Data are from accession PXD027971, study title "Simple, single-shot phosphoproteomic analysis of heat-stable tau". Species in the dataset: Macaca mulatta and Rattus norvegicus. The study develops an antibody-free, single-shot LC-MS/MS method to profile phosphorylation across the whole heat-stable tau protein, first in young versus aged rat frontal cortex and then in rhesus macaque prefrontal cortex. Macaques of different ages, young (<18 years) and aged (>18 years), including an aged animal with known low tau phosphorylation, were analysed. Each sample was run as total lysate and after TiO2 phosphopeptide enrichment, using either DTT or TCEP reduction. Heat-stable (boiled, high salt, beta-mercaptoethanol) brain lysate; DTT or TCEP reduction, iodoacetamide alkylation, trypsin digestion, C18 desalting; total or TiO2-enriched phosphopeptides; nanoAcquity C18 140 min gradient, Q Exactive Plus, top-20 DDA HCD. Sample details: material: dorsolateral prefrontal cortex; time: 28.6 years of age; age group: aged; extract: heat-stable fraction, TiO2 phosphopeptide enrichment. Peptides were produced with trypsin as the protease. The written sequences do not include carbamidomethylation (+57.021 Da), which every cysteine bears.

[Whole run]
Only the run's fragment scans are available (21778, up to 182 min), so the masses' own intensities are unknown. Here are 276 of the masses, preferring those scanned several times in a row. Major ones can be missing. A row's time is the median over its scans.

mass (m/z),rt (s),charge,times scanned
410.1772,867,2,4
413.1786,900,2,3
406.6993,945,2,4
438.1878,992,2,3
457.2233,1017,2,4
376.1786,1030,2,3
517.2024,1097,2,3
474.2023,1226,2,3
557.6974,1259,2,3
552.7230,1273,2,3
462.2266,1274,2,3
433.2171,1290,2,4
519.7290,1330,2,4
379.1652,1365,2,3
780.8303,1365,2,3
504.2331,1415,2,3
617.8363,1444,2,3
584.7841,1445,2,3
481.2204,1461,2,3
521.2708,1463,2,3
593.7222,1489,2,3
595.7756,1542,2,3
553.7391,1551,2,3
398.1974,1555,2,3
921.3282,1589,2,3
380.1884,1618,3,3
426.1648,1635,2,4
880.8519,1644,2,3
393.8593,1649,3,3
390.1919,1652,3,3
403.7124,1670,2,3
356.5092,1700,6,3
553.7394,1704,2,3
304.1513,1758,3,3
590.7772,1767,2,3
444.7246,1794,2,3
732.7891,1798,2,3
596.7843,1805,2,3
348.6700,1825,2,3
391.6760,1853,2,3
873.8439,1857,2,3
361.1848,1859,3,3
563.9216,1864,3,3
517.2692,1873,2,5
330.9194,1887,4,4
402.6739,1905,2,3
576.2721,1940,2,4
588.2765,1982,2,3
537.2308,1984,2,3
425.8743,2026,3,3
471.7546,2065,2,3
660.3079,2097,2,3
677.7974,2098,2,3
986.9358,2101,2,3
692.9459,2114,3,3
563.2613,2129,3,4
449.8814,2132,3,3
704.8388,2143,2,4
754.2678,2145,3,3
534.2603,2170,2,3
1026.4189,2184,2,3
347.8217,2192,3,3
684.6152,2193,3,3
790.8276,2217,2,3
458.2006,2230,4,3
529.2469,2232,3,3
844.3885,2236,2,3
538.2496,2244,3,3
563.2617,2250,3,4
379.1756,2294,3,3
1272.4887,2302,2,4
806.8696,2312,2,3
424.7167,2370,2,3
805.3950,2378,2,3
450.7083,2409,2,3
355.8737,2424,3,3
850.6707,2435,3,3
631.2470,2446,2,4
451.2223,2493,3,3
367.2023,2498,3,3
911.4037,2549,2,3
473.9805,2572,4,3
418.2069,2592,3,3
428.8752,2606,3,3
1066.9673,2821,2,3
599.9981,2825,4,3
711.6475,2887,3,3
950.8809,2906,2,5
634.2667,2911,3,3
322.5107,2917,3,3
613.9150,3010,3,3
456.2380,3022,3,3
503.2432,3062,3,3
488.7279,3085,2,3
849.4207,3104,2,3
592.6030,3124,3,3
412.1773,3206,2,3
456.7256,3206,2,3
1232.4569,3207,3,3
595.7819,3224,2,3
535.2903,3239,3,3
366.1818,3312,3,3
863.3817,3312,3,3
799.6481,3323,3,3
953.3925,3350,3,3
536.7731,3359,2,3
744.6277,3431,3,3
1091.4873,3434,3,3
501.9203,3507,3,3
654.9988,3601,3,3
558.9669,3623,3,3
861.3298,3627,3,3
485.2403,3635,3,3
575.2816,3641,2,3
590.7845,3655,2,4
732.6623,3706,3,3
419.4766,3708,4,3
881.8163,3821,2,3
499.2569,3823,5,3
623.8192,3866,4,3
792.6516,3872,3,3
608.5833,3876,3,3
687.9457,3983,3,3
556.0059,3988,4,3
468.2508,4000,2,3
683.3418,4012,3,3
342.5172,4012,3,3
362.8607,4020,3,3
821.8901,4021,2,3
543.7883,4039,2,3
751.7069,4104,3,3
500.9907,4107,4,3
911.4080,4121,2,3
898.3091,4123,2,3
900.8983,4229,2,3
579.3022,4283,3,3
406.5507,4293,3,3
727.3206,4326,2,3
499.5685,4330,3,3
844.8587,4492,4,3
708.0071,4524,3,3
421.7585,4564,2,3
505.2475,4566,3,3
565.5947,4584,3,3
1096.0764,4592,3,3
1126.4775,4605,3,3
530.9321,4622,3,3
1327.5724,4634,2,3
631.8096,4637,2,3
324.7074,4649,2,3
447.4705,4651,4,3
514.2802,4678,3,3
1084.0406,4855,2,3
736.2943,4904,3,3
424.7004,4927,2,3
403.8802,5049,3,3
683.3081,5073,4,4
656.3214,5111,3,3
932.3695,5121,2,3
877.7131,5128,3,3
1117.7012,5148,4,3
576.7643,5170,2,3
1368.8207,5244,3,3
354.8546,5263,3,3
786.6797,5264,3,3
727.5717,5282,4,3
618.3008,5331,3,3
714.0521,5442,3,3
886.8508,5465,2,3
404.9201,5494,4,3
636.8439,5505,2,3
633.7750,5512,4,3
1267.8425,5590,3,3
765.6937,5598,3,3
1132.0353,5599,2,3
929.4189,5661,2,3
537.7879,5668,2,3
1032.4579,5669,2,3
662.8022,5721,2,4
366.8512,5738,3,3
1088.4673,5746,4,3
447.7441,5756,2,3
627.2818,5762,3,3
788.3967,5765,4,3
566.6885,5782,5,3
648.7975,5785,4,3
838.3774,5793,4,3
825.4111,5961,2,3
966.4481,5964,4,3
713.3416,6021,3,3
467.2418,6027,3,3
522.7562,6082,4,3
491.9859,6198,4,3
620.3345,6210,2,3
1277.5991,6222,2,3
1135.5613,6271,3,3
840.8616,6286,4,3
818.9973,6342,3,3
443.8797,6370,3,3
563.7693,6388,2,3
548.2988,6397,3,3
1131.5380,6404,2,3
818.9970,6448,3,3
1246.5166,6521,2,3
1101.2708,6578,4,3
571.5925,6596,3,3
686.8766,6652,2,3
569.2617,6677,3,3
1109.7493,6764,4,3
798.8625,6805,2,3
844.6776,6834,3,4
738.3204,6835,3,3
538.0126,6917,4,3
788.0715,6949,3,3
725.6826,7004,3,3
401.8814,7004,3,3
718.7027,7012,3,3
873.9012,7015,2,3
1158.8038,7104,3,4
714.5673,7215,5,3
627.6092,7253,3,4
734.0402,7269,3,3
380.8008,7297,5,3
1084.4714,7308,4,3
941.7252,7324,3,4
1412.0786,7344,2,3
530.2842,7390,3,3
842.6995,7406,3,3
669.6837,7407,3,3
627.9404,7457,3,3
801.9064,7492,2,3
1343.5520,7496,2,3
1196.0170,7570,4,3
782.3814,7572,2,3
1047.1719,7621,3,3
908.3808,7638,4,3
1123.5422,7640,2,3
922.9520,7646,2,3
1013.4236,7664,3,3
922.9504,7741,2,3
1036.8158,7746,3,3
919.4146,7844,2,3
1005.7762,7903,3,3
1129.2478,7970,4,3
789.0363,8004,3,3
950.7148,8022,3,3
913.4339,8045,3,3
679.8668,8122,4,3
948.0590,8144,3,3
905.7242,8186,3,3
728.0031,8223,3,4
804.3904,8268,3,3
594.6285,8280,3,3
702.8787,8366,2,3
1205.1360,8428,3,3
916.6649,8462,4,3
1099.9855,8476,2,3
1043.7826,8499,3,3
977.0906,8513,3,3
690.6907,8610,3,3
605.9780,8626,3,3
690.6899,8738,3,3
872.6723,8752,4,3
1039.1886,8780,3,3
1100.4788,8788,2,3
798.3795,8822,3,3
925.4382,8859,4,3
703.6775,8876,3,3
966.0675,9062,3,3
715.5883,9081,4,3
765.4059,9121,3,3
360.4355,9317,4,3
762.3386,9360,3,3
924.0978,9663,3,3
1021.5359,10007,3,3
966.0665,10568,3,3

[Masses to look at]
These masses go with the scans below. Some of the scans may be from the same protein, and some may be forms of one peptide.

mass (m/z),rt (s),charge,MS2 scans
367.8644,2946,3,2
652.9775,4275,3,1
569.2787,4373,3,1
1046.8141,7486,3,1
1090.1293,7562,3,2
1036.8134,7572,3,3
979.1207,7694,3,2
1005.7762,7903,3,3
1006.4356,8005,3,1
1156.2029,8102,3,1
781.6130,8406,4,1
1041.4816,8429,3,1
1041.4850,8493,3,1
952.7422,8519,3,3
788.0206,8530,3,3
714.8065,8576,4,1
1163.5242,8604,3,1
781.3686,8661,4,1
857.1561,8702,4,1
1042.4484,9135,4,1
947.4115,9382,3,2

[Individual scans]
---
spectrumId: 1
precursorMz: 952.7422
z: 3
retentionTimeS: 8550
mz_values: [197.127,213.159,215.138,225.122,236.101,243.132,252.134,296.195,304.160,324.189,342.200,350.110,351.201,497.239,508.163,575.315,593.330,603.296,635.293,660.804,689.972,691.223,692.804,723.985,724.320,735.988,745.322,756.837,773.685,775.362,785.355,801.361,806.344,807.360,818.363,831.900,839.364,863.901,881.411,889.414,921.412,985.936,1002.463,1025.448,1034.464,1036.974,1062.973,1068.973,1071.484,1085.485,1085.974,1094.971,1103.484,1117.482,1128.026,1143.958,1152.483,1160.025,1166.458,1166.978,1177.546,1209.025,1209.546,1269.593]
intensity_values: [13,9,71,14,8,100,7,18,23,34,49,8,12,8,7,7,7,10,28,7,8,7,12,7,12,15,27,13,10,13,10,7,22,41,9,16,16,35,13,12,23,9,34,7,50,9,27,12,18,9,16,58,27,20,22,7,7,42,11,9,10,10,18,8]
Leading candidate: ELVLS(+79.97)S(+79.97)PEDLTQDFEEM(+15.99)KREER
Probability: 99%
Protein: Microtubule associated protein 1A (EGK_17426, G7MX09)
Annotation:
int LV 213.159
a2 215.138
b2-H2O 225.122
b2 243.132
y2 304.160
b3-H2O 324.189
b3 342.200
y7²⁺ 497.239
y9-CH4SO²⁺ 603.296
y9²⁺ 635.293
y10-CH4SO²⁺ 660.804
y10²⁺ 692.804
y11²⁺ 756.837
y12-CH4SO²⁺ 775.362
y12²⁺ 807.360
y13-CH4SO²⁺ 831.900
y13²⁺ 863.901
y14-CH4SO²⁺ 889.414
y14²⁺ 921.412
y15²⁺ 985.936
y16-CH4SO²⁺ 1002.463
y16-H2O²⁺ 1025.448
y16²⁺ 1034.464
y17-H3PO4²⁺ 1068.973

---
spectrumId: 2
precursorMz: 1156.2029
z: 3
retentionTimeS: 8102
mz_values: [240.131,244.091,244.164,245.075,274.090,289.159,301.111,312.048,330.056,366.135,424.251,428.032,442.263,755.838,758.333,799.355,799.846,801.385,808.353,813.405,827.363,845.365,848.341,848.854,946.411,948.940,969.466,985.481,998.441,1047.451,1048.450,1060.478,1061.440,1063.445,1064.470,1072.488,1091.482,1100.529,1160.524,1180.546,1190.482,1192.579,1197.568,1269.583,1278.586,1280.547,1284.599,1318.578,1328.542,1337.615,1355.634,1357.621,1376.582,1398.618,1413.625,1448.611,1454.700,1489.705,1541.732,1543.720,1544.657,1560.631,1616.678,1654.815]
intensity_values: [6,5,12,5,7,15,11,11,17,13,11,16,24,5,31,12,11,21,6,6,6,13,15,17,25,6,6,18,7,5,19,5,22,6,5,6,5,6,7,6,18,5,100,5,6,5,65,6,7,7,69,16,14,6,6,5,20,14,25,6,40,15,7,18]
Leading candidate: YPDRSLS(+79.97)PDDAESLSVLSVASPDTANQEPTPK
Probability: 65%
Alternative assignments: YPDRS(+79.97)LSPDDAESLSVLSVASPDTANQEPTPK - 10%; YPDRSLSPDDAES(+79.97)LSVLSVASPDTANQEPTPK - 5%
The site of the modification is ambiguous.
Protein: Microtubule associated protein 1A (EGK_17426, G7MX09)
Annotation (best match):
y2 244.164
y4-H2O 424.251
y4 442.263
b7-H3PO4 801.385
b15-H3PO4²⁺ 808.353
y7 813.405
b15-H2O²⁺ 848.341
y9 985.481
y11-NH3 1180.546
y11 1197.568
y12 1284.599
b25-H2O²⁺ 1318.578
y13-H2O 1337.615
y13 1355.634
y14 1454.700
y15 1541.732
y16 1654.815

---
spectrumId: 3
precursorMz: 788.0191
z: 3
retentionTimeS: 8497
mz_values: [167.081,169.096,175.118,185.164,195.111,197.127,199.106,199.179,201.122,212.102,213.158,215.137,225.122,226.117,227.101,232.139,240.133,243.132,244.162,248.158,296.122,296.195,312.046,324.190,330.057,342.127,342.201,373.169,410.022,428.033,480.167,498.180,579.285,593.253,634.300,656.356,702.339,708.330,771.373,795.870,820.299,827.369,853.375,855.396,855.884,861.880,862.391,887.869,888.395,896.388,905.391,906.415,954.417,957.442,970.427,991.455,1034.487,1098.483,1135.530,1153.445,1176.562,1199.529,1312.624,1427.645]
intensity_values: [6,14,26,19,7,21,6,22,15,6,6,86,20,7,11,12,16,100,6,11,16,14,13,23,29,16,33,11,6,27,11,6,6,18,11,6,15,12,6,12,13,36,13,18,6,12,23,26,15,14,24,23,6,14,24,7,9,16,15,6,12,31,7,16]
Leading candidate: ELVLSS(+79.97)PEDLTQDFEEM(+15.99)KR
Probability: 98%
Protein: Microtubule associated protein 1A (EGK_17426, G7MX09)
Annotation:
y1 175.118
int LV-CO 185.164
int PE-CO 199.106
int LS 201.122
int LV 213.158
a2 215.137
b2-H2O 225.122
int PE 227.101
b2 243.132
b3-H2O 324.190
int PED 342.127
b3 342.201
y4 579.285
y5 708.330
y13²⁺ 827.369
y6 855.396
y14-H3PO4²⁺ 861.880
y15-H3PO4²⁺ 905.391
y7 970.427
y8-CH4SO 1034.487
y8 1098.483
y9-CH4SO 1135.530
y9 1199.529
y10 1312.624
y11 1427.645

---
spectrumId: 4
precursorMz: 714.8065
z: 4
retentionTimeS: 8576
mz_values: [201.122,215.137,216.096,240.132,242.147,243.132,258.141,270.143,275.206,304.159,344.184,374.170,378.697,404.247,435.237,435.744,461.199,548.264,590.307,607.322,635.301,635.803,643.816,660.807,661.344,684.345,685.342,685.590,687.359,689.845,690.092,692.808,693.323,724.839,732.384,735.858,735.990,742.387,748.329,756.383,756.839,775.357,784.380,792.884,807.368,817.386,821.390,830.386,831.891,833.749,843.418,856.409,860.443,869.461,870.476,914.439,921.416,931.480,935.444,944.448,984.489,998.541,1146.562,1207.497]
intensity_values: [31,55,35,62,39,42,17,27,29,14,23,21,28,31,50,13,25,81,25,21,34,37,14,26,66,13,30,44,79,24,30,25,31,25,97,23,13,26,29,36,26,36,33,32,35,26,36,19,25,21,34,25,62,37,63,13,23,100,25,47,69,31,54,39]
The same neutral mass as scan 1, at another charge and at about the same time. Shared peaks include scan 1's b2, y2, y9²⁺, y10²⁺, y11²⁺, y12²⁺ and y14²⁺.
Leading candidate: ELVLS(+79.97)S(+79.97)PEDLTQDFEEM(+15.99)KREER
Probability: 90%
Protein: Microtubule associated protein 1A (EGK_17426, G7MX09)
Annotation:
a2 215.137
b2 243.132
y2 304.159
y9²⁺ 635.301
y9²⁺ M+1 635.803
y10-CH4SO²⁺ 660.807
y10²⁺ 692.808
y11-CH4SO²⁺ 724.839
y11-NH3²⁺ 748.329
y11²⁺ 756.839
y12-CH4SO²⁺ 775.357
y12²⁺ 807.368
y14²⁺ 921.416

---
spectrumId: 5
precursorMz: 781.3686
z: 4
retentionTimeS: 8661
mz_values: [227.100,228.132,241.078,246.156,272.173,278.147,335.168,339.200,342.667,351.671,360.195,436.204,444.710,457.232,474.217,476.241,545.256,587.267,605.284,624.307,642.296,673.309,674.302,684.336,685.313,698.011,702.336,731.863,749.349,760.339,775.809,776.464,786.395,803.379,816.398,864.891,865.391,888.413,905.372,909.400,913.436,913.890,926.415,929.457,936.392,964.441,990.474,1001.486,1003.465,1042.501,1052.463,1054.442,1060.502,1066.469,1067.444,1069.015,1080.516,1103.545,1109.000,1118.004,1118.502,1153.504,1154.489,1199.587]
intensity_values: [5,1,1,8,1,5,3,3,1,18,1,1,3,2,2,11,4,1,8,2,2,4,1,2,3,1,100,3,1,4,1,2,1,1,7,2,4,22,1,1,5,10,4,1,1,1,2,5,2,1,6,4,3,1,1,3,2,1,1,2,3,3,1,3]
Leading candidate: SEKEAQSPS(+79.97)PPHPVSMGPPTLWPETEAR
Probability: 65%
Alternative assignments: SEKEAQSPSPPHPVS(+79.97)MGPPTLWPETEAR - 20%
The site of the modification is ambiguous.
Protein: a variant or close relative of Microtubule associated protein 1A (EGK_17426, G7MX09)
Annotation (best match):
int PE 227.100
y2 246.156
y6-H2O²⁺ 342.667
y6²⁺ 351.671
y7-NH3²⁺ 436.204
y7²⁺ 444.710
b4 474.217
y4 476.241
b5 545.256
y5-H2O 587.267
y5 605.284
b6 673.309
b19³⁺ 674.302
y6-H2O 684.336
y6-NH3 685.313
y6 702.336
b7 760.339
b17-H3PO4²⁺ 864.891
b17-H3PO4²⁺ M+1 865.391
y7 888.413
b17-NH3²⁺ 905.372
b18-H3PO4²⁺ 913.436
b17²⁺ 913.890
b9-H3PO4 926.415
y8 1001.486
b20-H2O²⁺ 1052.463
b21-H3PO4²⁺ 1069.015
b21-H2O²⁺ 1109.000
b21²⁺ 1118.004
b21²⁺ M+1 1118.502
y10 1199.587

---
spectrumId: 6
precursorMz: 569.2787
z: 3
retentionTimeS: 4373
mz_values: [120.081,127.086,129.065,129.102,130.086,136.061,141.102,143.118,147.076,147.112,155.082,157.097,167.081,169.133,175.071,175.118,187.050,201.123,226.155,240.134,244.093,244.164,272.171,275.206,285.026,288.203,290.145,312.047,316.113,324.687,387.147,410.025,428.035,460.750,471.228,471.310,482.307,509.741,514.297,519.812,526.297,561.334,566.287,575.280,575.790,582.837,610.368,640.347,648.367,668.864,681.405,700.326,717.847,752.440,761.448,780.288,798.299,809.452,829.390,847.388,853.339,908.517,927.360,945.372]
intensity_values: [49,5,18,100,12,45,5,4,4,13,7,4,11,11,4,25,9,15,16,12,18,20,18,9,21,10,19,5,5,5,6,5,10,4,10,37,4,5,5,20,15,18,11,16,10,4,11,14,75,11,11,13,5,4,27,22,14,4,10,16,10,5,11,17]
Leading candidate: KQSS(+79.97)EGTFLSSAQKK
Probability: 50%
Alternative assignments: KQS(+79.97)SEGTFLSSAQKK - 35%
The site of the modification is ambiguous.
Protein: Target of myb1 like 2 membrane trafficking protein (TOM1L2, F7ED73)
Annotation (best match):
b2-H2O²⁺ 120.081
y1-H2O 129.102
y1-NH3 130.086
y1 147.112
b2-NH3 240.134
y2 275.206
y6²⁺ 324.687
y5 561.334
y6 648.367
b7-H3PO4 700.326
y7 761.448
b7-H2O 780.288
b7 798.299
b8-H3PO4 847.388
y8 908.517
b8-H2O 927.360
b8 945.372

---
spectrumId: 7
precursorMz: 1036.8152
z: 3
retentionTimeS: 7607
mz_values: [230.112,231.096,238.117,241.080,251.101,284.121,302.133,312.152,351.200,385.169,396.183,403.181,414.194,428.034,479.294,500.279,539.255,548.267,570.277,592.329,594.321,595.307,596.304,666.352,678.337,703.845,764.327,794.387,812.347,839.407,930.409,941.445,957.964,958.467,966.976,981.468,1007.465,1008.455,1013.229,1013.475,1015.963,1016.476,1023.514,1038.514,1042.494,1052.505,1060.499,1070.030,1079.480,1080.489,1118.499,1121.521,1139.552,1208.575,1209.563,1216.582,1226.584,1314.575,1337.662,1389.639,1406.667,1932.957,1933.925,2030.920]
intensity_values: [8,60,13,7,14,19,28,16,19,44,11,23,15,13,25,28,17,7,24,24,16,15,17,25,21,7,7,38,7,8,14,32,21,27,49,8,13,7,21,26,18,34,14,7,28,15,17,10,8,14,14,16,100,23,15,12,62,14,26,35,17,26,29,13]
Leading candidate: TEATQGLDYVPSAGTIS(+79.97)PTSSLEEDKGFK
Probability: 90%
Protein: Microtubule associated protein 1A (EGK_17426, G7MX09)
Annotation:
int TQ 230.112
b2 231.096
b3-H2O 284.121
b3 302.133
y3 351.200
b4-H2O 385.169
b4 403.181
int QGLD 414.194
y4 479.294
y10²⁺ 570.277
y5 594.321
y13-H3PO4²⁺ 703.845
y16-H3PO4²⁺ 839.407
y19-H3PO4²⁺ 966.976
y19²⁺ 1015.963
y10 1139.552
y12 1337.662
y13-H3PO4 1406.667
y19-H3PO4 1932.957
y19 2030.920

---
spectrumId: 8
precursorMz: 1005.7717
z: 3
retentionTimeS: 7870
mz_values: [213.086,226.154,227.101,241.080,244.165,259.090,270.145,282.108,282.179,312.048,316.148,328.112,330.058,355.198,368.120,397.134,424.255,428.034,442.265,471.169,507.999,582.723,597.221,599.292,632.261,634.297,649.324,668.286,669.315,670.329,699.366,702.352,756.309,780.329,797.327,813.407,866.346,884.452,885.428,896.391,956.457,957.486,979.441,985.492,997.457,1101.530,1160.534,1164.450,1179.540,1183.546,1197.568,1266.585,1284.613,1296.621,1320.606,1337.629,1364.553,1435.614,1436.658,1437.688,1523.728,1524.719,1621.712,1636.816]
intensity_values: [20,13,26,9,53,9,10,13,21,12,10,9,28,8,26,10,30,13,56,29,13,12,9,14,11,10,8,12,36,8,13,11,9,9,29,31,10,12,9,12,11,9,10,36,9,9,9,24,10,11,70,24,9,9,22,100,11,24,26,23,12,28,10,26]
Leading candidate: SLS(+79.97)PDDAESLSVLSVAS(+79.97)PDTANQEPTPK
Probability: 70%
Alternative assignments: S(+79.97)LSPDDAESLSVLSVAS(+79.97)PDTANQEPTPK - 25%
The site of the modification is ambiguous.
Protein: Microtubule associated protein 1A (EGK_17426, G7MX09)
Annotation (best match):
int PD 213.086
y2-H2O 226.154
int EP 227.101
y2 244.165
b3-H3PO4 270.145
int PDD 328.112
b3 368.120
y4-H2O 424.255
y4 442.265
y11²⁺ 599.292
b7-H3PO4 668.286
y13-H3PO4²⁺ 669.315
y6 699.366
b8-H3PO4 797.327
y7 813.407
y8 884.452
y9 985.492
b10-H3PO4 997.457
b11-H2O 1164.450
b12-H3PO4 1183.546
y11 1197.568
y12-H3PO4 1266.585
b13-H3PO4 1296.621
y13-H3PO4 1337.629
y12 1364.553
y13 1435.614
y15-H3PO4 1523.728
y15 1621.712
y16-H3PO4 1636.816

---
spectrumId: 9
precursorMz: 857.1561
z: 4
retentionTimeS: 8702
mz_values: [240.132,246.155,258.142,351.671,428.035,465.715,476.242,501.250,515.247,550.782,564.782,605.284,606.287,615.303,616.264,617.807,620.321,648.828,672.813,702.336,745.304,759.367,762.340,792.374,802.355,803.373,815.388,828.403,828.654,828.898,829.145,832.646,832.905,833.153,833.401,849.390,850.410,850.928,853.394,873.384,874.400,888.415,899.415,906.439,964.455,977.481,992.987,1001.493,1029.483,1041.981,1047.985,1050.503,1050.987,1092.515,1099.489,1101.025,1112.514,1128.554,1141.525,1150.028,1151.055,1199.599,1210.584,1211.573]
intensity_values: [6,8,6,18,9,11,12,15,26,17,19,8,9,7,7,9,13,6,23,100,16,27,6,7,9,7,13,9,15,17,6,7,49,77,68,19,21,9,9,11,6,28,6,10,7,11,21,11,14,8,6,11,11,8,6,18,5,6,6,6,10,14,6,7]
Leading candidate: ERSEKEAQSPS(+79.97)PPHPVSM(+15.99)GPPTLWPETEAR via the M+2 peak
Probability: 45%
Alternative assignments: ERSEKEAQS(+79.97)PSPPHPVSM(+15.99)GPPTLWPETEAR via the M+2 peak - 35%
The site of the modification is ambiguous.
Protein: a variant or close relative of Microtubule associated protein 1A (EGK_17426, G7MX09), if the peptide is right
Annotation (best match):
y2 246.155
y6²⁺ 351.671
y4 476.242
y8²⁺ 501.250
y5 605.284
b11-H3PO4²⁺ 606.287
y11²⁺ 648.828
y6 702.336
b6 759.367
y7 888.415
y8 1001.493
y20-H3PO4²⁺ 1092.515
b21-H3PO4²⁺ 1112.514
y20²⁺ 1141.525
y10 1199.599
b11-H3PO4 1211.573

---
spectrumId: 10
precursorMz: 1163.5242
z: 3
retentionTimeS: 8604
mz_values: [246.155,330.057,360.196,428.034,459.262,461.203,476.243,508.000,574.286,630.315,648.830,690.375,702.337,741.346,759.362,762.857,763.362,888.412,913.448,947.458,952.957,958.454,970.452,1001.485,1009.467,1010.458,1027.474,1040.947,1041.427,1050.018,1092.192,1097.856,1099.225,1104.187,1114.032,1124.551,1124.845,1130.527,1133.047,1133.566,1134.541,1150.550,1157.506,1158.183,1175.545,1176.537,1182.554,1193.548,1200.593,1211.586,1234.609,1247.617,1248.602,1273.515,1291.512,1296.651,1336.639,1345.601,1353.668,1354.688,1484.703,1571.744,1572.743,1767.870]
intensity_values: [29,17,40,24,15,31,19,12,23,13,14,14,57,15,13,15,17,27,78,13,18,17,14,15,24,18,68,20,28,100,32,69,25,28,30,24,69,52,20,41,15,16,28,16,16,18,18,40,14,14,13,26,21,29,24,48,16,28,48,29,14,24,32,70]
Leading candidate: ERSEKEAQS(+79.97)PS(+79.97)PPHPVSMGPPTLWPETEAR via the M+1 peak
Probability: 99%
Protein: a variant or close relative of Microtubule associated protein 1A (EGK_17426, G7MX09)
Annotation:
y2 246.155
y4 476.243
b5 630.315
y11²⁺ 648.830
y6 702.337
b6-H2O 741.346
b6 759.362
y7 888.412
y17²⁺ 952.957
b8 958.454
y18²⁺ 1001.485
b9-H3PO4 1027.474
y19²⁺ 1050.018
precursor-H3PO4³⁺ 1130.527
y21-H3PO4²⁺ 1133.047
precursor-NH3³⁺ 1157.506
b11-H3PO4 1291.512
y11 1296.651
y12-NH3 1336.639
y12 1353.668
y13 1484.703
y14 1571.744
y14 M+1 1572.743
y16 1767.870

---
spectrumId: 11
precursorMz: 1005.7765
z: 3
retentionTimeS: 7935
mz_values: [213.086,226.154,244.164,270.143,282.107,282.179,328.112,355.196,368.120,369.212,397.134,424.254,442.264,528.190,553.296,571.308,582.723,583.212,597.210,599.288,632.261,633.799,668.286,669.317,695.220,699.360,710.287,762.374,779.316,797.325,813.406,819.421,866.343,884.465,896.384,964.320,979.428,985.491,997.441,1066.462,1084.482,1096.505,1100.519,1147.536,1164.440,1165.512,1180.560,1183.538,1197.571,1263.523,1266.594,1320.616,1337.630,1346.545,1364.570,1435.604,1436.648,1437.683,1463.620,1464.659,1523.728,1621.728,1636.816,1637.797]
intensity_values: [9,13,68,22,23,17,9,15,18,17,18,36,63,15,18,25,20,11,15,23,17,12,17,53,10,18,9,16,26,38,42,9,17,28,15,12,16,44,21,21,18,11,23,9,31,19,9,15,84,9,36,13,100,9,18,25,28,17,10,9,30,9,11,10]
Leading candidate: SLS(+79.97)PDDAESLSVLSVAS(+79.97)PDTANQEPTPK
Probability: 85%
Alternative assignments: S(+79.97)LSPDDAESLSVLSVAS(+79.97)PDTANQEPTPK - 15%
The site of the modification is ambiguous.
Protein: Microtubule associated protein 1A (EGK_17426, G7MX09)
Annotation (best match):
int PD 213.086
y2-H2O 226.154
y2 244.164
b3-H3PO4 270.143
int PDD 328.112
b3 368.120
y4-H2O 424.254
y4 442.264
int PDDAE 528.190
y5-H2O 553.296
y5 571.308
y11²⁺ 599.288
y12-H3PO4²⁺ 633.799
b7-H3PO4 668.286
y13-H3PO4²⁺ 669.317
b6 695.220
y6 699.360
y15-H3PO4²⁺ 762.374
b8-H3PO4 797.325
y7 813.406
b9-H2O 964.320
y9 985.491
b10-H3PO4 997.441
b11-H3PO4 1084.482
y10 1100.519
b11-H2O 1164.440
b12-H3PO4 1183.538
y11 1197.571
y12-H3PO4 1266.594
y13-H3PO4 1337.630
y12-H2O 1346.545
y12 1364.570
y13 1435.604
b14-H2O 1463.620
y15-H3PO4 1523.728
y16-H3PO4 1636.816

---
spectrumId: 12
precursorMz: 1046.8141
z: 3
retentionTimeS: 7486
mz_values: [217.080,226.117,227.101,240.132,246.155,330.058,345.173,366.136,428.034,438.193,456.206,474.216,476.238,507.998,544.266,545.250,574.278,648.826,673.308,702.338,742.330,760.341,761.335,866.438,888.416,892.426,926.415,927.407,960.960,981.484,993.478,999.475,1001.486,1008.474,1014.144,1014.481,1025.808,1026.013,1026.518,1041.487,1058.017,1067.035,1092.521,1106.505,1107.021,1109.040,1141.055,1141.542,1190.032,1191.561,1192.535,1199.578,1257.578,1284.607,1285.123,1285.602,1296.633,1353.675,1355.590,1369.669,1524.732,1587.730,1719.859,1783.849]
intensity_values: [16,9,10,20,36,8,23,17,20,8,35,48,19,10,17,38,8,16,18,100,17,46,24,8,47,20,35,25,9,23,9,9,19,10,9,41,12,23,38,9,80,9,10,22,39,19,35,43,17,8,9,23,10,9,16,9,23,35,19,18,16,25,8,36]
Leading candidate: SEKEAQSPS(+79.97)PPHPVSM(+15.99)GPPTLWPETEAR
Probability: 99%
Protein: a variant or close relative of Microtubule associated protein 1A (EGK_17426, G7MX09)
Annotation:
b2 217.080
int PE 227.101
y2 246.155
b3 345.173
b4-H2O 456.206
b4 474.216
y4 476.238
b5 545.250
y11²⁺ 648.826
b6 673.308
y6 702.338
b7-H2O 742.330
b7 760.341
y7 888.416
y16²⁺ 892.426
b9-H3PO4 926.415
y17²⁺ 960.960
y8 1001.486
precursor-H3PO4³⁺ 1014.144
y19-CH4SO²⁺ 1026.013
y19-CH4SO²⁺ M+1 1026.518
y19²⁺ 1058.017
y20-H3PO4²⁺ 1092.521
y21-H3PO4²⁺ 1141.055
y21²⁺ 1190.032
y10 1199.578
b12-H3PO4 1257.578
y11 1296.633
y12 1353.675
y14 1587.730
y16-CH4SO 1719.859
y16 1783.849

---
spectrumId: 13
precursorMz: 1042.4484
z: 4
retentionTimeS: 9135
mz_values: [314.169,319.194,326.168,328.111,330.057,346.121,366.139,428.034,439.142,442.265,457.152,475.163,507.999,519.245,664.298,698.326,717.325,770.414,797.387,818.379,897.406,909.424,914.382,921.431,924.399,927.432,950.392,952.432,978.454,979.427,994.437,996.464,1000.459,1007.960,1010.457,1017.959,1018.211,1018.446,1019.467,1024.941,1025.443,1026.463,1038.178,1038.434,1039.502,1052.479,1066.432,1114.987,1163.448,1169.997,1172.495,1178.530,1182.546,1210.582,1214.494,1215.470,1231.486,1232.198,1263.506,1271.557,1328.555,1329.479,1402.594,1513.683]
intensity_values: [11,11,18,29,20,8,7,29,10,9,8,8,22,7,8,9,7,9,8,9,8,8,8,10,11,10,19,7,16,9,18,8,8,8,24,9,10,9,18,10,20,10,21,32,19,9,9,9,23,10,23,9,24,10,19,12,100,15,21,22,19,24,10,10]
Leading candidate: EESEPEVKEDVIEKAELEEMEEVHPS(+79.97)DEEEEDATK
Probability: 90%
Protein: Microtubule associated protein 1A (EGK_17426, G7MX09)
Annotation:
int AEL 314.169
y3 319.194
int PEV 326.168
b3-H2O 328.111
b3 346.121
int IEKA 442.265
b4-H2O 457.152
b4 475.163
b16²⁺ 921.431
y8 950.392
precursor-H3PO4⁴⁺ 1017.959
precursor-H3PO4⁴⁺ M+1 1018.211
precursor-NH3⁴⁺ 1038.178
precursor-NH3⁴⁺ M+1 1038.434
y19²⁺ 1163.448
b10 1172.495
y21-H3PO4²⁺ 1214.494
y11-H3PO4 1231.486
y21²⁺ 1263.506
b11 1271.557
y11 1329.479
b13 1513.683

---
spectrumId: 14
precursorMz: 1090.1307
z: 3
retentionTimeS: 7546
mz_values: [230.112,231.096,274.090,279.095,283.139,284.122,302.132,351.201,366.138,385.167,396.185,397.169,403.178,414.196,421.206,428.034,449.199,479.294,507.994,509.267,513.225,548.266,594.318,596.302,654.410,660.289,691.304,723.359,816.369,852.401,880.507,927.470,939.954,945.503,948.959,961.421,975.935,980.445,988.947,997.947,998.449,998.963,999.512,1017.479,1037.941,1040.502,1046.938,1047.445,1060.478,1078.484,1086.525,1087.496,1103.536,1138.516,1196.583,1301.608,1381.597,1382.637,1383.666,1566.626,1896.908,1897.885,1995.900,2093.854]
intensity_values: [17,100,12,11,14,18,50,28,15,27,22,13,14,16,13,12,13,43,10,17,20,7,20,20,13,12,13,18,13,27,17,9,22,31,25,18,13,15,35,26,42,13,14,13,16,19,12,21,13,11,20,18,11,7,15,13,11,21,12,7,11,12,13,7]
Leading candidate: TEATQGLDYVPSAGTIS(+79.97)PTS(+79.97)S(+79.97)LEEDKGFK
Probability: 15%
Alternative assignments: TEATQGLDYVPS(+79.97)AGTIS(+79.97)PTS(+79.97)SLEEDKGFK - 10%; TEATQGLDYVPS(+79.97)AGTIS(+79.97)PTSS(+79.97)LEEDKGFK - 10%; TEATQGLDYVPSAGTIS(+79.97)PT(+79.97)SS(+79.97)LEEDKGFK - 10%
The site of the modification is ambiguous.
Protein: Microtubule associated protein 1A (EGK_17426, G7MX09), if the peptide is right
Annotation (best match):
int AGT 230.112
b2 231.096
b3-H2O 284.122
b3 302.132
y3 351.201
b4-H2O 385.167
b4 403.178
int QGLD 414.196
int GLDY 449.199
y4 479.294
b5-H2O 513.225
y5 594.318
y6 723.359
b8 816.369
y7 852.401
b9-H2O 961.421
y19-H3PO4²⁺ 1046.938
y19-H3PO4²⁺ M+1 1047.445
b10-H2O 1060.478
b10 1078.484

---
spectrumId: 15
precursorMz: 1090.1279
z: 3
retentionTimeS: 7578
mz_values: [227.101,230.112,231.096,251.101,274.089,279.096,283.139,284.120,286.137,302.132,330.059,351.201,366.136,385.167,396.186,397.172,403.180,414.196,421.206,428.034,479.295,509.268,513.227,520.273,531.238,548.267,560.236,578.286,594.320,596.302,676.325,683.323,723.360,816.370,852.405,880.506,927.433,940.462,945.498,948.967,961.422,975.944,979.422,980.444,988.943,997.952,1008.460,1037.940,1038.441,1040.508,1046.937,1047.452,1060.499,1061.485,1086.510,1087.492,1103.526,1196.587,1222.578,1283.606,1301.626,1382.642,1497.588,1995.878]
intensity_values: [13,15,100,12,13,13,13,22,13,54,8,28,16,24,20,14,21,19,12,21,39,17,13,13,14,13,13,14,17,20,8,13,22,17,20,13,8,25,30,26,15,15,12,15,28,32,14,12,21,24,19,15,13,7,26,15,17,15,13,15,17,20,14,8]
Leading candidate: TEATQGLDYVPSAGTIS(+79.97)PTS(+79.97)S(+79.97)LEEDKGFK
Probability: 35%
Alternative assignments: TEATQGLDYVPSAGTIS(+79.97)PT(+79.97)S(+79.97)SLEEDKGFK - 10%; TEATQGLDYVPSAGTIS(+79.97)PT(+79.97)SS(+79.97)LEEDKGFK - 10%; TEATQGLDYVPS(+79.97)AGTIS(+79.97)PTS(+79.97)SLEEDKGFK - 5%
The site of the modification is ambiguous.
Protein: Microtubule associated protein 1A (EGK_17426, G7MX09), if the peptide is right
Annotation (best match):
int TQ 230.112
b2 231.096
int DY-CO 251.101
int DY 279.096
b3-H2O 284.120
int GLD 286.137
b3 302.132
y3 351.201
b4-H2O 385.167
b4 403.180
int QGLD 414.196
y4 479.295
b5-H2O 513.227
b5 531.238
y5 594.320
y6 723.360
b8 816.370
y7 852.405
b9-H2O 961.422
b9 979.422
y19-H3PO4²⁺ 1046.937
y12 1497.588

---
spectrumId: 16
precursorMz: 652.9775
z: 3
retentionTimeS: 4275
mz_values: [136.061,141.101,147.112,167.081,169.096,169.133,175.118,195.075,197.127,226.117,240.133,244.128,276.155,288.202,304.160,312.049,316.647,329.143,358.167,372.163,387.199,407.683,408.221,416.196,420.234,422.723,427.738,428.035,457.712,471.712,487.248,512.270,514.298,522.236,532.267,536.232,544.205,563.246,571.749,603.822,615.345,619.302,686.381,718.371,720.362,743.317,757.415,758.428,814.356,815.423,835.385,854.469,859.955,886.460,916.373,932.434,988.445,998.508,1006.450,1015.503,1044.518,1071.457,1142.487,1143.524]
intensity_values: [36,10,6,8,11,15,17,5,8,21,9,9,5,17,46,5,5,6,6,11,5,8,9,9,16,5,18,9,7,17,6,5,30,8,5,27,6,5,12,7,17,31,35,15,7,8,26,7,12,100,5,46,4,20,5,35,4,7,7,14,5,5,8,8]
Leading candidate: PPRS(+79.97)PQAQEAPVSIDER
Probability: 99%
Protein: Microtubule associated protein 1A (EGK_17426, G7MX09)
Annotation:
int AP-CO 141.101
int AP 169.096
int PV-CO 169.133
y1 175.118
int PV 197.127
int PQ 226.117
y2 304.160
int AQE 329.143
b6²⁺ 372.163
b7²⁺ 407.683
b4-H3PO4 420.234
b8-H3PO4²⁺ 422.723
b8²⁺ 471.712
b9-H3PO4²⁺ 487.248
int PVSID 512.270
y4 532.267
b9²⁺ 536.232
b10²⁺ 571.749
y5 619.302
y6 718.371
y13²⁺ 720.362
b6 743.317
b7 814.356
y7 815.423
y8 886.460
y9 1015.503
b10-H3PO4 1044.518
b9 1071.457
b10 1142.487

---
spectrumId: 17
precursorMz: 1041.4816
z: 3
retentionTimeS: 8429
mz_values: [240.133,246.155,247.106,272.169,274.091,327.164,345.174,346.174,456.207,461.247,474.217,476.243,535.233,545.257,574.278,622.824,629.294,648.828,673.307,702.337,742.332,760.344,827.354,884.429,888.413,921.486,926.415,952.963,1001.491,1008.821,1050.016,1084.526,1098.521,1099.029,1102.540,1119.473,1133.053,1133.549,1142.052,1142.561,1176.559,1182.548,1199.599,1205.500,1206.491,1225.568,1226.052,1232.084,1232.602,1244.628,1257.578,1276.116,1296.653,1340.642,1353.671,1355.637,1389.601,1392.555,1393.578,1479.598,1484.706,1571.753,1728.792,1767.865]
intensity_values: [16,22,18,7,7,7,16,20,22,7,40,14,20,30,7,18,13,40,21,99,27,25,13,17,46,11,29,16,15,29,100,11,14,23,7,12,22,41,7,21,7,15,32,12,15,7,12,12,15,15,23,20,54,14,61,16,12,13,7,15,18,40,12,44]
Compared with scan 12, the neutral mass is about 16.00 Da lighter. The peaks in common include scan 12's y4, y6, y7, y8, y10, y11, y11²⁺ and y12. Moved by the same mass, divided by the ion's charge: that scan's y14 to 1571.753, y16 to 1767.865, y16²⁺ to 884.429, y17²⁺ to 952.963, y19²⁺ to 1050.016.
Leading candidate: SEKEAQSPS(+79.97)PPHPVSMGPPTLWPETEAR
Probability: 98%
Protein: a variant or close relative of Microtubule associated protein 1A (EGK_17426, G7MX09)
Annotation:
y2 246.155
b3-H2O 327.164
b3 345.174
b4-H2O 456.207
b4 474.217
y4 476.243
b5 545.257
b12-H3PO4²⁺ 629.294
y11²⁺ 648.828
b6 673.307
y6 702.337
b7-H2O 742.332
b7 760.344
y16²⁺ 884.429
y7 888.413
b9-H3PO4 926.415
y17²⁺ 952.963
y8 1001.491
precursor-H3PO4³⁺ 1008.821
y19²⁺ 1050.016
y9-H2O 1084.526
y9 1102.540
y21-H3PO4²⁺ 1133.053
y21-H3PO4²⁺ M+1 1133.549
y22-H3PO4²⁺ 1176.559
y10 1199.599
y22²⁺ 1225.568
b12-H3PO4 1257.578
y24-H3PO4²⁺ 1276.116
y11 1296.653
y25-H3PO4²⁺ 1340.642
y12 1353.671
y13 1484.706
y14 1571.753
b17-H3PO4 1728.792
y16 1767.865

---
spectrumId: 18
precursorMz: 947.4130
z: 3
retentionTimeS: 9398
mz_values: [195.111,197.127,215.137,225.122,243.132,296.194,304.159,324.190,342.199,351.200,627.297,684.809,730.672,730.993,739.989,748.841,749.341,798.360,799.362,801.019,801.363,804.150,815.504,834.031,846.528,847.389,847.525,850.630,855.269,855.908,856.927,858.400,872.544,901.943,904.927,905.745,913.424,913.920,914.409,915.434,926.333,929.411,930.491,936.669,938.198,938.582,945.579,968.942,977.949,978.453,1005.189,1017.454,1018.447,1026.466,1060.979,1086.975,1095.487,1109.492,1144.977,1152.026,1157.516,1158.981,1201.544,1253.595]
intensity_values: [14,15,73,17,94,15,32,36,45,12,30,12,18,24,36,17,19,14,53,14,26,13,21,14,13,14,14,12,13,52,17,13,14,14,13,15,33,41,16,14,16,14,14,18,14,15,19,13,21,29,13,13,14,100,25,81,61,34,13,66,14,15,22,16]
Against scan 4, this peptide measures about 15.98 Da lighter. Shared peaks include scan 4's b2 and y2. Shifted by that mass, divided by the ion's charge: that scan's y9²⁺ to 627.297, y10²⁺ to 684.809, y11²⁺ to 748.841, y12²⁺ to 799.362, y14²⁺ to 913.424.
Leading candidate: ELVLS(+79.97)S(+79.97)PEDLTQDFEEMKREER
Probability: 99%
Protein: Microtubule associated protein 1A (EGK_17426, G7MX09)
Annotation:
a2 215.137
b2-H2O 225.122
b2 243.132
y2 304.159
b3-H2O 324.190
b3 342.199
y9²⁺ 627.297
y10²⁺ 684.809
y11²⁺ 748.841
y11²⁺ M+1 749.341
y12²⁺ 799.362
y13-NH3²⁺ 847.389
y13²⁺ 855.908
y14²⁺ 913.424
y14²⁺ M+1 913.920
y15-H2O²⁺ 968.942
y15²⁺ 977.949
y15²⁺ M+1 978.453
y16-H2O²⁺ 1017.454
y16²⁺ 1026.466
y17-H3PO4²⁺ 1060.979
y9 1253.595

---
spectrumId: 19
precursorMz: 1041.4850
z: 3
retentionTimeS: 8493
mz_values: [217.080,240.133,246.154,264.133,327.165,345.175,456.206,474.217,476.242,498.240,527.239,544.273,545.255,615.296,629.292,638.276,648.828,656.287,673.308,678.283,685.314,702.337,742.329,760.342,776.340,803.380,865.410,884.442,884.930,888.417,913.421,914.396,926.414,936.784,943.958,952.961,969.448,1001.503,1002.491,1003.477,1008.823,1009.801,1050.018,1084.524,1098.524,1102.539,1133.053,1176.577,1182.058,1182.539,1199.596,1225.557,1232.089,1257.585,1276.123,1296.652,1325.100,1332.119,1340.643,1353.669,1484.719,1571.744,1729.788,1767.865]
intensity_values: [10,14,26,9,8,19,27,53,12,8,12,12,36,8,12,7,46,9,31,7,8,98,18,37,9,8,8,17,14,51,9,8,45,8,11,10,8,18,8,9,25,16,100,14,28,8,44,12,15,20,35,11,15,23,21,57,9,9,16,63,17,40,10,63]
Same precursor as scan 17. Shared peaks include scan 17's y12, y13, y14, y16, y16²⁺, y17²⁺, y19²⁺ and y22²⁺.
Leading candidate: SEKEAQSPS(+79.97)PPHPVSMGPPTLWPETEAR
Probability: 99%
Protein: a variant or close relative of Microtubule associated protein 1A (EGK_17426, G7MX09)
Annotation:
b2 217.080
y2 246.154
b3-H2O 327.165
b3 345.175
b4-H2O 456.206
b4 474.217
y4 476.242
b5-H2O 527.239
b5 545.255
b12-H3PO4²⁺ 629.292
y11²⁺ 648.828
b6-NH3 656.287
b6 673.308
b12²⁺ 678.283
y6-NH3 685.314
y6 702.337
b7-H2O 742.329
b7 760.342
b14²⁺ 776.340
y16²⁺ 884.442
y7 888.417
b18-H3PO4²⁺ 913.421
b9-H3PO4 926.414
y17-H2O²⁺ 943.958
y17²⁺ 952.961
y26³⁺ 969.448
y8 1001.503
precursor-H3PO4³⁺ 1008.823
y19²⁺ 1050.018
y9-H2O 1084.524
y9 1102.539
y21-H3PO4²⁺ 1133.053
y22-H3PO4²⁺ 1176.577
y10 1199.596
y22²⁺ 1225.557
b12-H3PO4 1257.585
y24-H3PO4²⁺ 1276.123
y11 1296.652
y24²⁺ 1325.100
y25-H3PO4²⁺ 1340.643
y12 1353.669
y13 1484.719
y14 1571.744
y16 1767.865

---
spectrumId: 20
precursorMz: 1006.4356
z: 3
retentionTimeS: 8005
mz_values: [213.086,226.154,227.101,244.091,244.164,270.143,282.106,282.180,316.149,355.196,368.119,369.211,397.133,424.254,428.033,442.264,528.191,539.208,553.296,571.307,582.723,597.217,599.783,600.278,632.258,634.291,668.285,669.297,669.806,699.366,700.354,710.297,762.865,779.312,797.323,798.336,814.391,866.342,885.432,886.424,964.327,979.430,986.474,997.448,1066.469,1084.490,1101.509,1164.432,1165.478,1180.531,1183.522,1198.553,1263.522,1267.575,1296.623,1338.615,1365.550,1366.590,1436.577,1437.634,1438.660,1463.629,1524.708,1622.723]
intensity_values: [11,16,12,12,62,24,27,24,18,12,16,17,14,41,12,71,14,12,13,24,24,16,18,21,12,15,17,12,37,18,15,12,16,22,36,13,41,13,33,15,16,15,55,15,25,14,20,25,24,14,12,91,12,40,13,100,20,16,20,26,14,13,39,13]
Leading candidate: S(+79.97)LSPDDAESLSVLS(+79.97)VASPDTAN(+0.98)QEPTPK via the M+1 peak
Probability: 80%
Alternative assignments: S(+79.97)LSPDDAESLSVLS(+79.97)VASPDTANQ(+0.98)EPTPK via the M+1 peak - 10%
Protein: Microtubule associated protein 1A (EGK_17426, G7MX09)
Annotation (best match):
int PD 213.086
y2-H2O 226.154
int EP 227.101
int N(+0.98)Q 244.091
y2 244.164
b3-H3PO4 270.143
int VASP 355.196
b3 368.119
y4-H2O 424.254
y4 442.264
int PDDAE 528.191
y5-H2O 553.296
y5 571.307
y11²⁺ 599.783
y12-H2O²⁺ 634.291
b7-H3PO4 668.285
y13-H2O²⁺ 669.806
y6 699.366
y15-H3PO4²⁺ 762.865
b8-H3PO4 797.323
y7 814.391
y8 885.432
b9-H2O 964.327
y9 986.474
b10-H3PO4 997.448
b11-H3PO4 1084.490
y10 1101.509
b11-H2O 1164.432
y11-H2O 1180.531
y11 1198.553
b12-H2O 1263.522
y12-H2O 1267.575
b13-H3PO4 1296.623
y13-H2O 1338.615
y14-NH3 1438.660
b14-H3PO4 1463.629
y15-H3PO4 1524.708

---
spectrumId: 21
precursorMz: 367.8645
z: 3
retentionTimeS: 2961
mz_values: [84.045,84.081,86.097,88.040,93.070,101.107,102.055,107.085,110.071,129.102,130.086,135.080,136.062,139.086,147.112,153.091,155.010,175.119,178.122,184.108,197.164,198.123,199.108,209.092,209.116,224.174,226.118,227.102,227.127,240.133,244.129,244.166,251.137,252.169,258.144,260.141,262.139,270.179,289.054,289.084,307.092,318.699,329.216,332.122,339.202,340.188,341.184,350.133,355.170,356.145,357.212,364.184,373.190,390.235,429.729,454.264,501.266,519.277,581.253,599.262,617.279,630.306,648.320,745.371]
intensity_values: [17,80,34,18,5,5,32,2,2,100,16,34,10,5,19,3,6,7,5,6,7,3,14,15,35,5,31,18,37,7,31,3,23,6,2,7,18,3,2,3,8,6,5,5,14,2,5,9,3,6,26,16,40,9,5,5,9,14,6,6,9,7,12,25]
Leading candidate: DKIPEEKDK
Probability: 99%
Protein: a variant or close relative of Microtubule associated protein 1A (EGK_17426, G7MX09)
Annotation:
Imm-E-H2O 84.045
Imm-K-NH3 84.081
Imm-L/I 86.097
a1 88.040
Imm-K 101.107
Imm-E 102.055
y1-H2O 129.102
y1-NH3 130.086
y1 147.112
b2-H2O 226.118
b2-NH3 227.102
int EK-H2O 240.133
b2 244.129
y4-H2O²⁺ 251.137
int EK 258.144
y4²⁺ 260.141
y2 262.139
a3 329.216
b3-H2O 339.202
b3-NH3 340.188
int PEE 356.145
b3 357.212
y6-H2O²⁺ 364.184
y6²⁺ 373.190
y3 390.235
y7²⁺ 429.729
b4 454.264
y4-H2O 501.266
y4 519.277
int PEEKD 599.262
y5-H2O 630.306
y5 648.320
y6 745.371

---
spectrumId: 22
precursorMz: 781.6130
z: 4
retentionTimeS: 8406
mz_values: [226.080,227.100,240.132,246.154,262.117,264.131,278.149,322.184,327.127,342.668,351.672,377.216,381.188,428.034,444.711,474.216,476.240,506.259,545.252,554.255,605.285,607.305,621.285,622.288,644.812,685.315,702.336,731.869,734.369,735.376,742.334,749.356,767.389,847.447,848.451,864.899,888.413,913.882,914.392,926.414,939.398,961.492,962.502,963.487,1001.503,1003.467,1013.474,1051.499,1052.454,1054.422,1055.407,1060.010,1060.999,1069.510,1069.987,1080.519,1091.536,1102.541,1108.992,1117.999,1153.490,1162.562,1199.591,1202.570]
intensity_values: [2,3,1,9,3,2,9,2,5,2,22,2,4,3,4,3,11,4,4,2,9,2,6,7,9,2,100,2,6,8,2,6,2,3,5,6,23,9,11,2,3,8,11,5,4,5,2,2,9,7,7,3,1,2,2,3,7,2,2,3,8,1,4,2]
Leading candidate: SEKEAQS(+79.97)PSPPHPVSMGPPTLWPETEAR via the M+1 peak
Probability: 45%
Alternative assignments: SEKEAQSPS(+79.97)PPHPVSMGPPTLWPETEAR via the M+1 peak - 30%; SEKEAQSPSPPHPVS(+79.97)MGPPTLWPETEAR via the M+1 peak - 15%
The site of the modification is ambiguous.
Protein: a variant or close relative of Microtubule associated protein 1A (EGK_17426, G7MX09)
Annotation (best match):
int PE 227.100
y2 246.154
y6-H2O²⁺ 342.668
y6²⁺ 351.672
y7²⁺ 444.711
b4 474.216
y4 476.240
b5 545.252
y5 605.285
y6-NH3 685.315
y6 702.336
b7-H3PO4 742.334
b17-H3PO4²⁺ 864.899
y7 888.413
b17²⁺ 913.882
b17²⁺ M+1 914.392
b9-H3PO4 926.414
y8 1001.503
b20-H2O²⁺ 1052.454
y9 1102.541
b21-H2O²⁺ 1108.992
b21²⁺ 1117.999
y10 1199.591

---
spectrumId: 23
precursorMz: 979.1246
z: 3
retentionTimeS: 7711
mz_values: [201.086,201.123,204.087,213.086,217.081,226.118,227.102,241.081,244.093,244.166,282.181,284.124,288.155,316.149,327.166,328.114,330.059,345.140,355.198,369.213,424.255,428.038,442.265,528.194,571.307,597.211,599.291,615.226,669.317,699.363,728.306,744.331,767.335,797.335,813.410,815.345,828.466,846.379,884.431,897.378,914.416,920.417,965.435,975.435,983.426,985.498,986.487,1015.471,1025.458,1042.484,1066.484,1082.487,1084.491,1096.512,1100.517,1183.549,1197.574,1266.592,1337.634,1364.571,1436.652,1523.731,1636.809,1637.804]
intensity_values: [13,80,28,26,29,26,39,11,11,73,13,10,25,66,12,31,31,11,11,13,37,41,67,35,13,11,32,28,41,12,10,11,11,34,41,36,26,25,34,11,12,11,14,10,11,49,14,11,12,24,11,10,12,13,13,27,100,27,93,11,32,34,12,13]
Compared with scan 11, this peptide measures about 79.96 Da lighter. Recurring here: that scan's y5, y6, y7, y9, y10, y11, y11²⁺ and y12.
Leading candidate: SLSPDDAESLSVLSVAS(+79.97)PDTANQEPTPK
Probability: 99%
Protein: Microtubule associated protein 1A (EGK_17426, G7MX09)
Annotation:
int AE 201.086
b2 201.123
int PD 213.086
int ES 217.081
int EP 227.102
y2 244.166
b3 288.155
int PDD 328.114
y4-H2O 424.255
y4 442.265
int PDDAE 528.194
y5 571.307
y11²⁺ 599.291
int PDDAES 615.226
y13-H3PO4²⁺ 669.317
y6 699.363
b8-H2O 797.335
y7 813.410
b8 815.345
y9 985.498
y10 1100.517
b12-H2O 1183.549
y11 1197.574
y12-H3PO4 1266.592
y13-H3PO4 1337.634
y12 1364.571
y15-H3PO4 1523.731
y16-H3PO4 1636.809
y16-H3PO4 M+1 1637.804

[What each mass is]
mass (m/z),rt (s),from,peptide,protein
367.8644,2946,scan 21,DKIPEEKDK,a variant or close relative of Microtubule associated protein 1A (G7MX09)
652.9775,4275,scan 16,PPRS(+79.97)PQAQEAPVSIDER,Microtubule associated protein 1A (G7MX09)
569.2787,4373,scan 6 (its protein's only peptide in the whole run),KQSS(+79.97)EGTFLSSAQKK (site uncertain),TOM1L2 (rests on one peptide)
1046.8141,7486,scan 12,SEKEAQSPS(+79.97)PPHPVSM(+15.99)GPPTLWPETEAR,a variant or close relative of Microtubule associated protein 1A (G7MX09)
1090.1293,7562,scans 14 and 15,TEATQGLDYVPSAGTIS(+79.97)PTS(+79.97)S(+79.97)LEEDKGFK (only a guess),"Microtubule associated protein 1A (G7MX09), if the peptide is right"
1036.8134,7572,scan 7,TEATQGLDYVPSAGTIS(+79.97)PTSSLEEDKGFK,Microtubule associated protein 1A (G7MX09)
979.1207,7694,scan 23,SLSPDDAESLSVLSVAS(+79.97)PDTANQEPTPK,Microtubule associated protein 1A (G7MX09)
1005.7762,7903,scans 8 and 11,SLS(+79.97)PDDAESLSVLSVAS(+79.97)PDTANQEPTPK (site uncertain),Microtubule associated protein 1A (G7MX09)
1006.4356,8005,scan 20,S(+79.97)LSPDDAESLSVLS(+79.97)VASPDTAN(+0.98)QEPTPK via the M+1 peak (uncertain),Microtubule associated protein 1A (G7MX09)
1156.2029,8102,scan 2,YPDRSLS(+79.97)PDDAESLSVLSVASPDTANQEPTPK (site uncertain),Microtubule associated protein 1A (G7MX09)
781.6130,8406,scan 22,SEKEAQS(+79.97)PSPPHPVSMGPPTLWPETEAR via the M+1 peak (site uncertain),a variant or close relative of Microtubule associated protein 1A (G7MX09)
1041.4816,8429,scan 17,SEKEAQSPS(+79.97)PPHPVSMGPPTLWPETEAR,a variant or close relative of Microtubule associated protein 1A (G7MX09)
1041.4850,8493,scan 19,SEKEAQSPS(+79.97)PPHPVSMGPPTLWPETEAR,a variant or close relative of Microtubule associated protein 1A (G7MX09)
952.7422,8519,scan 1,ELVLS(+79.97)S(+79.97)PEDLTQDFEEM(+15.99)KREER,Microtubule associated protein 1A (G7MX09)
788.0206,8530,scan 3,ELVLSS(+79.97)PEDLTQDFEEM(+15.99)KR,Microtubule associated protein 1A (G7MX09)
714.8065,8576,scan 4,ELVLS(+79.97)S(+79.97)PEDLTQDFEEM(+15.99)KREER,Microtubule associated protein 1A (G7MX09)
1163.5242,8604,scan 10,ERSEKEAQS(+79.97)PS(+79.97)PPHPVSMGPPTLWPETEAR via the M+1 peak,a variant or close relative of Microtubule associated protein 1A (G7MX09)
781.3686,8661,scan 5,SEKEAQSPS(+79.97)PPHPVSMGPPTLWPETEAR (site uncertain),a variant or close relative of Microtubule associated protein 1A (G7MX09)
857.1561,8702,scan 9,ERSEKEAQSPS(+79.97)PPHPVSM(+15.99)GPPTLWPETEAR via the M+2 peak (only a guess),"a variant or close relative of Microtubule associated protein 1A (G7MX09), if the peptide is right"
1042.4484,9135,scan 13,EESEPEVKEDVIEKAELEEMEEVHPS(+79.97)DEEEEDATK,Microtubule associated protein 1A (G7MX09)
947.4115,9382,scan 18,ELVLS(+79.97)S(+79.97)PEDLTQDFEEMKREER,Microtubule associated protein 1A (G7MX09)

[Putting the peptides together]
- Scans 1, 2, 3, 4, 5, 7, 8, 10, 11, 12, 13, 16, 17, 18, 19, 20, 21, 22 and 23: 10 peptides of Microtubule associated protein 1A (EGK_17426, G7MX09) or of its close relatives. Scans 9, 14 and 15 may belong here too.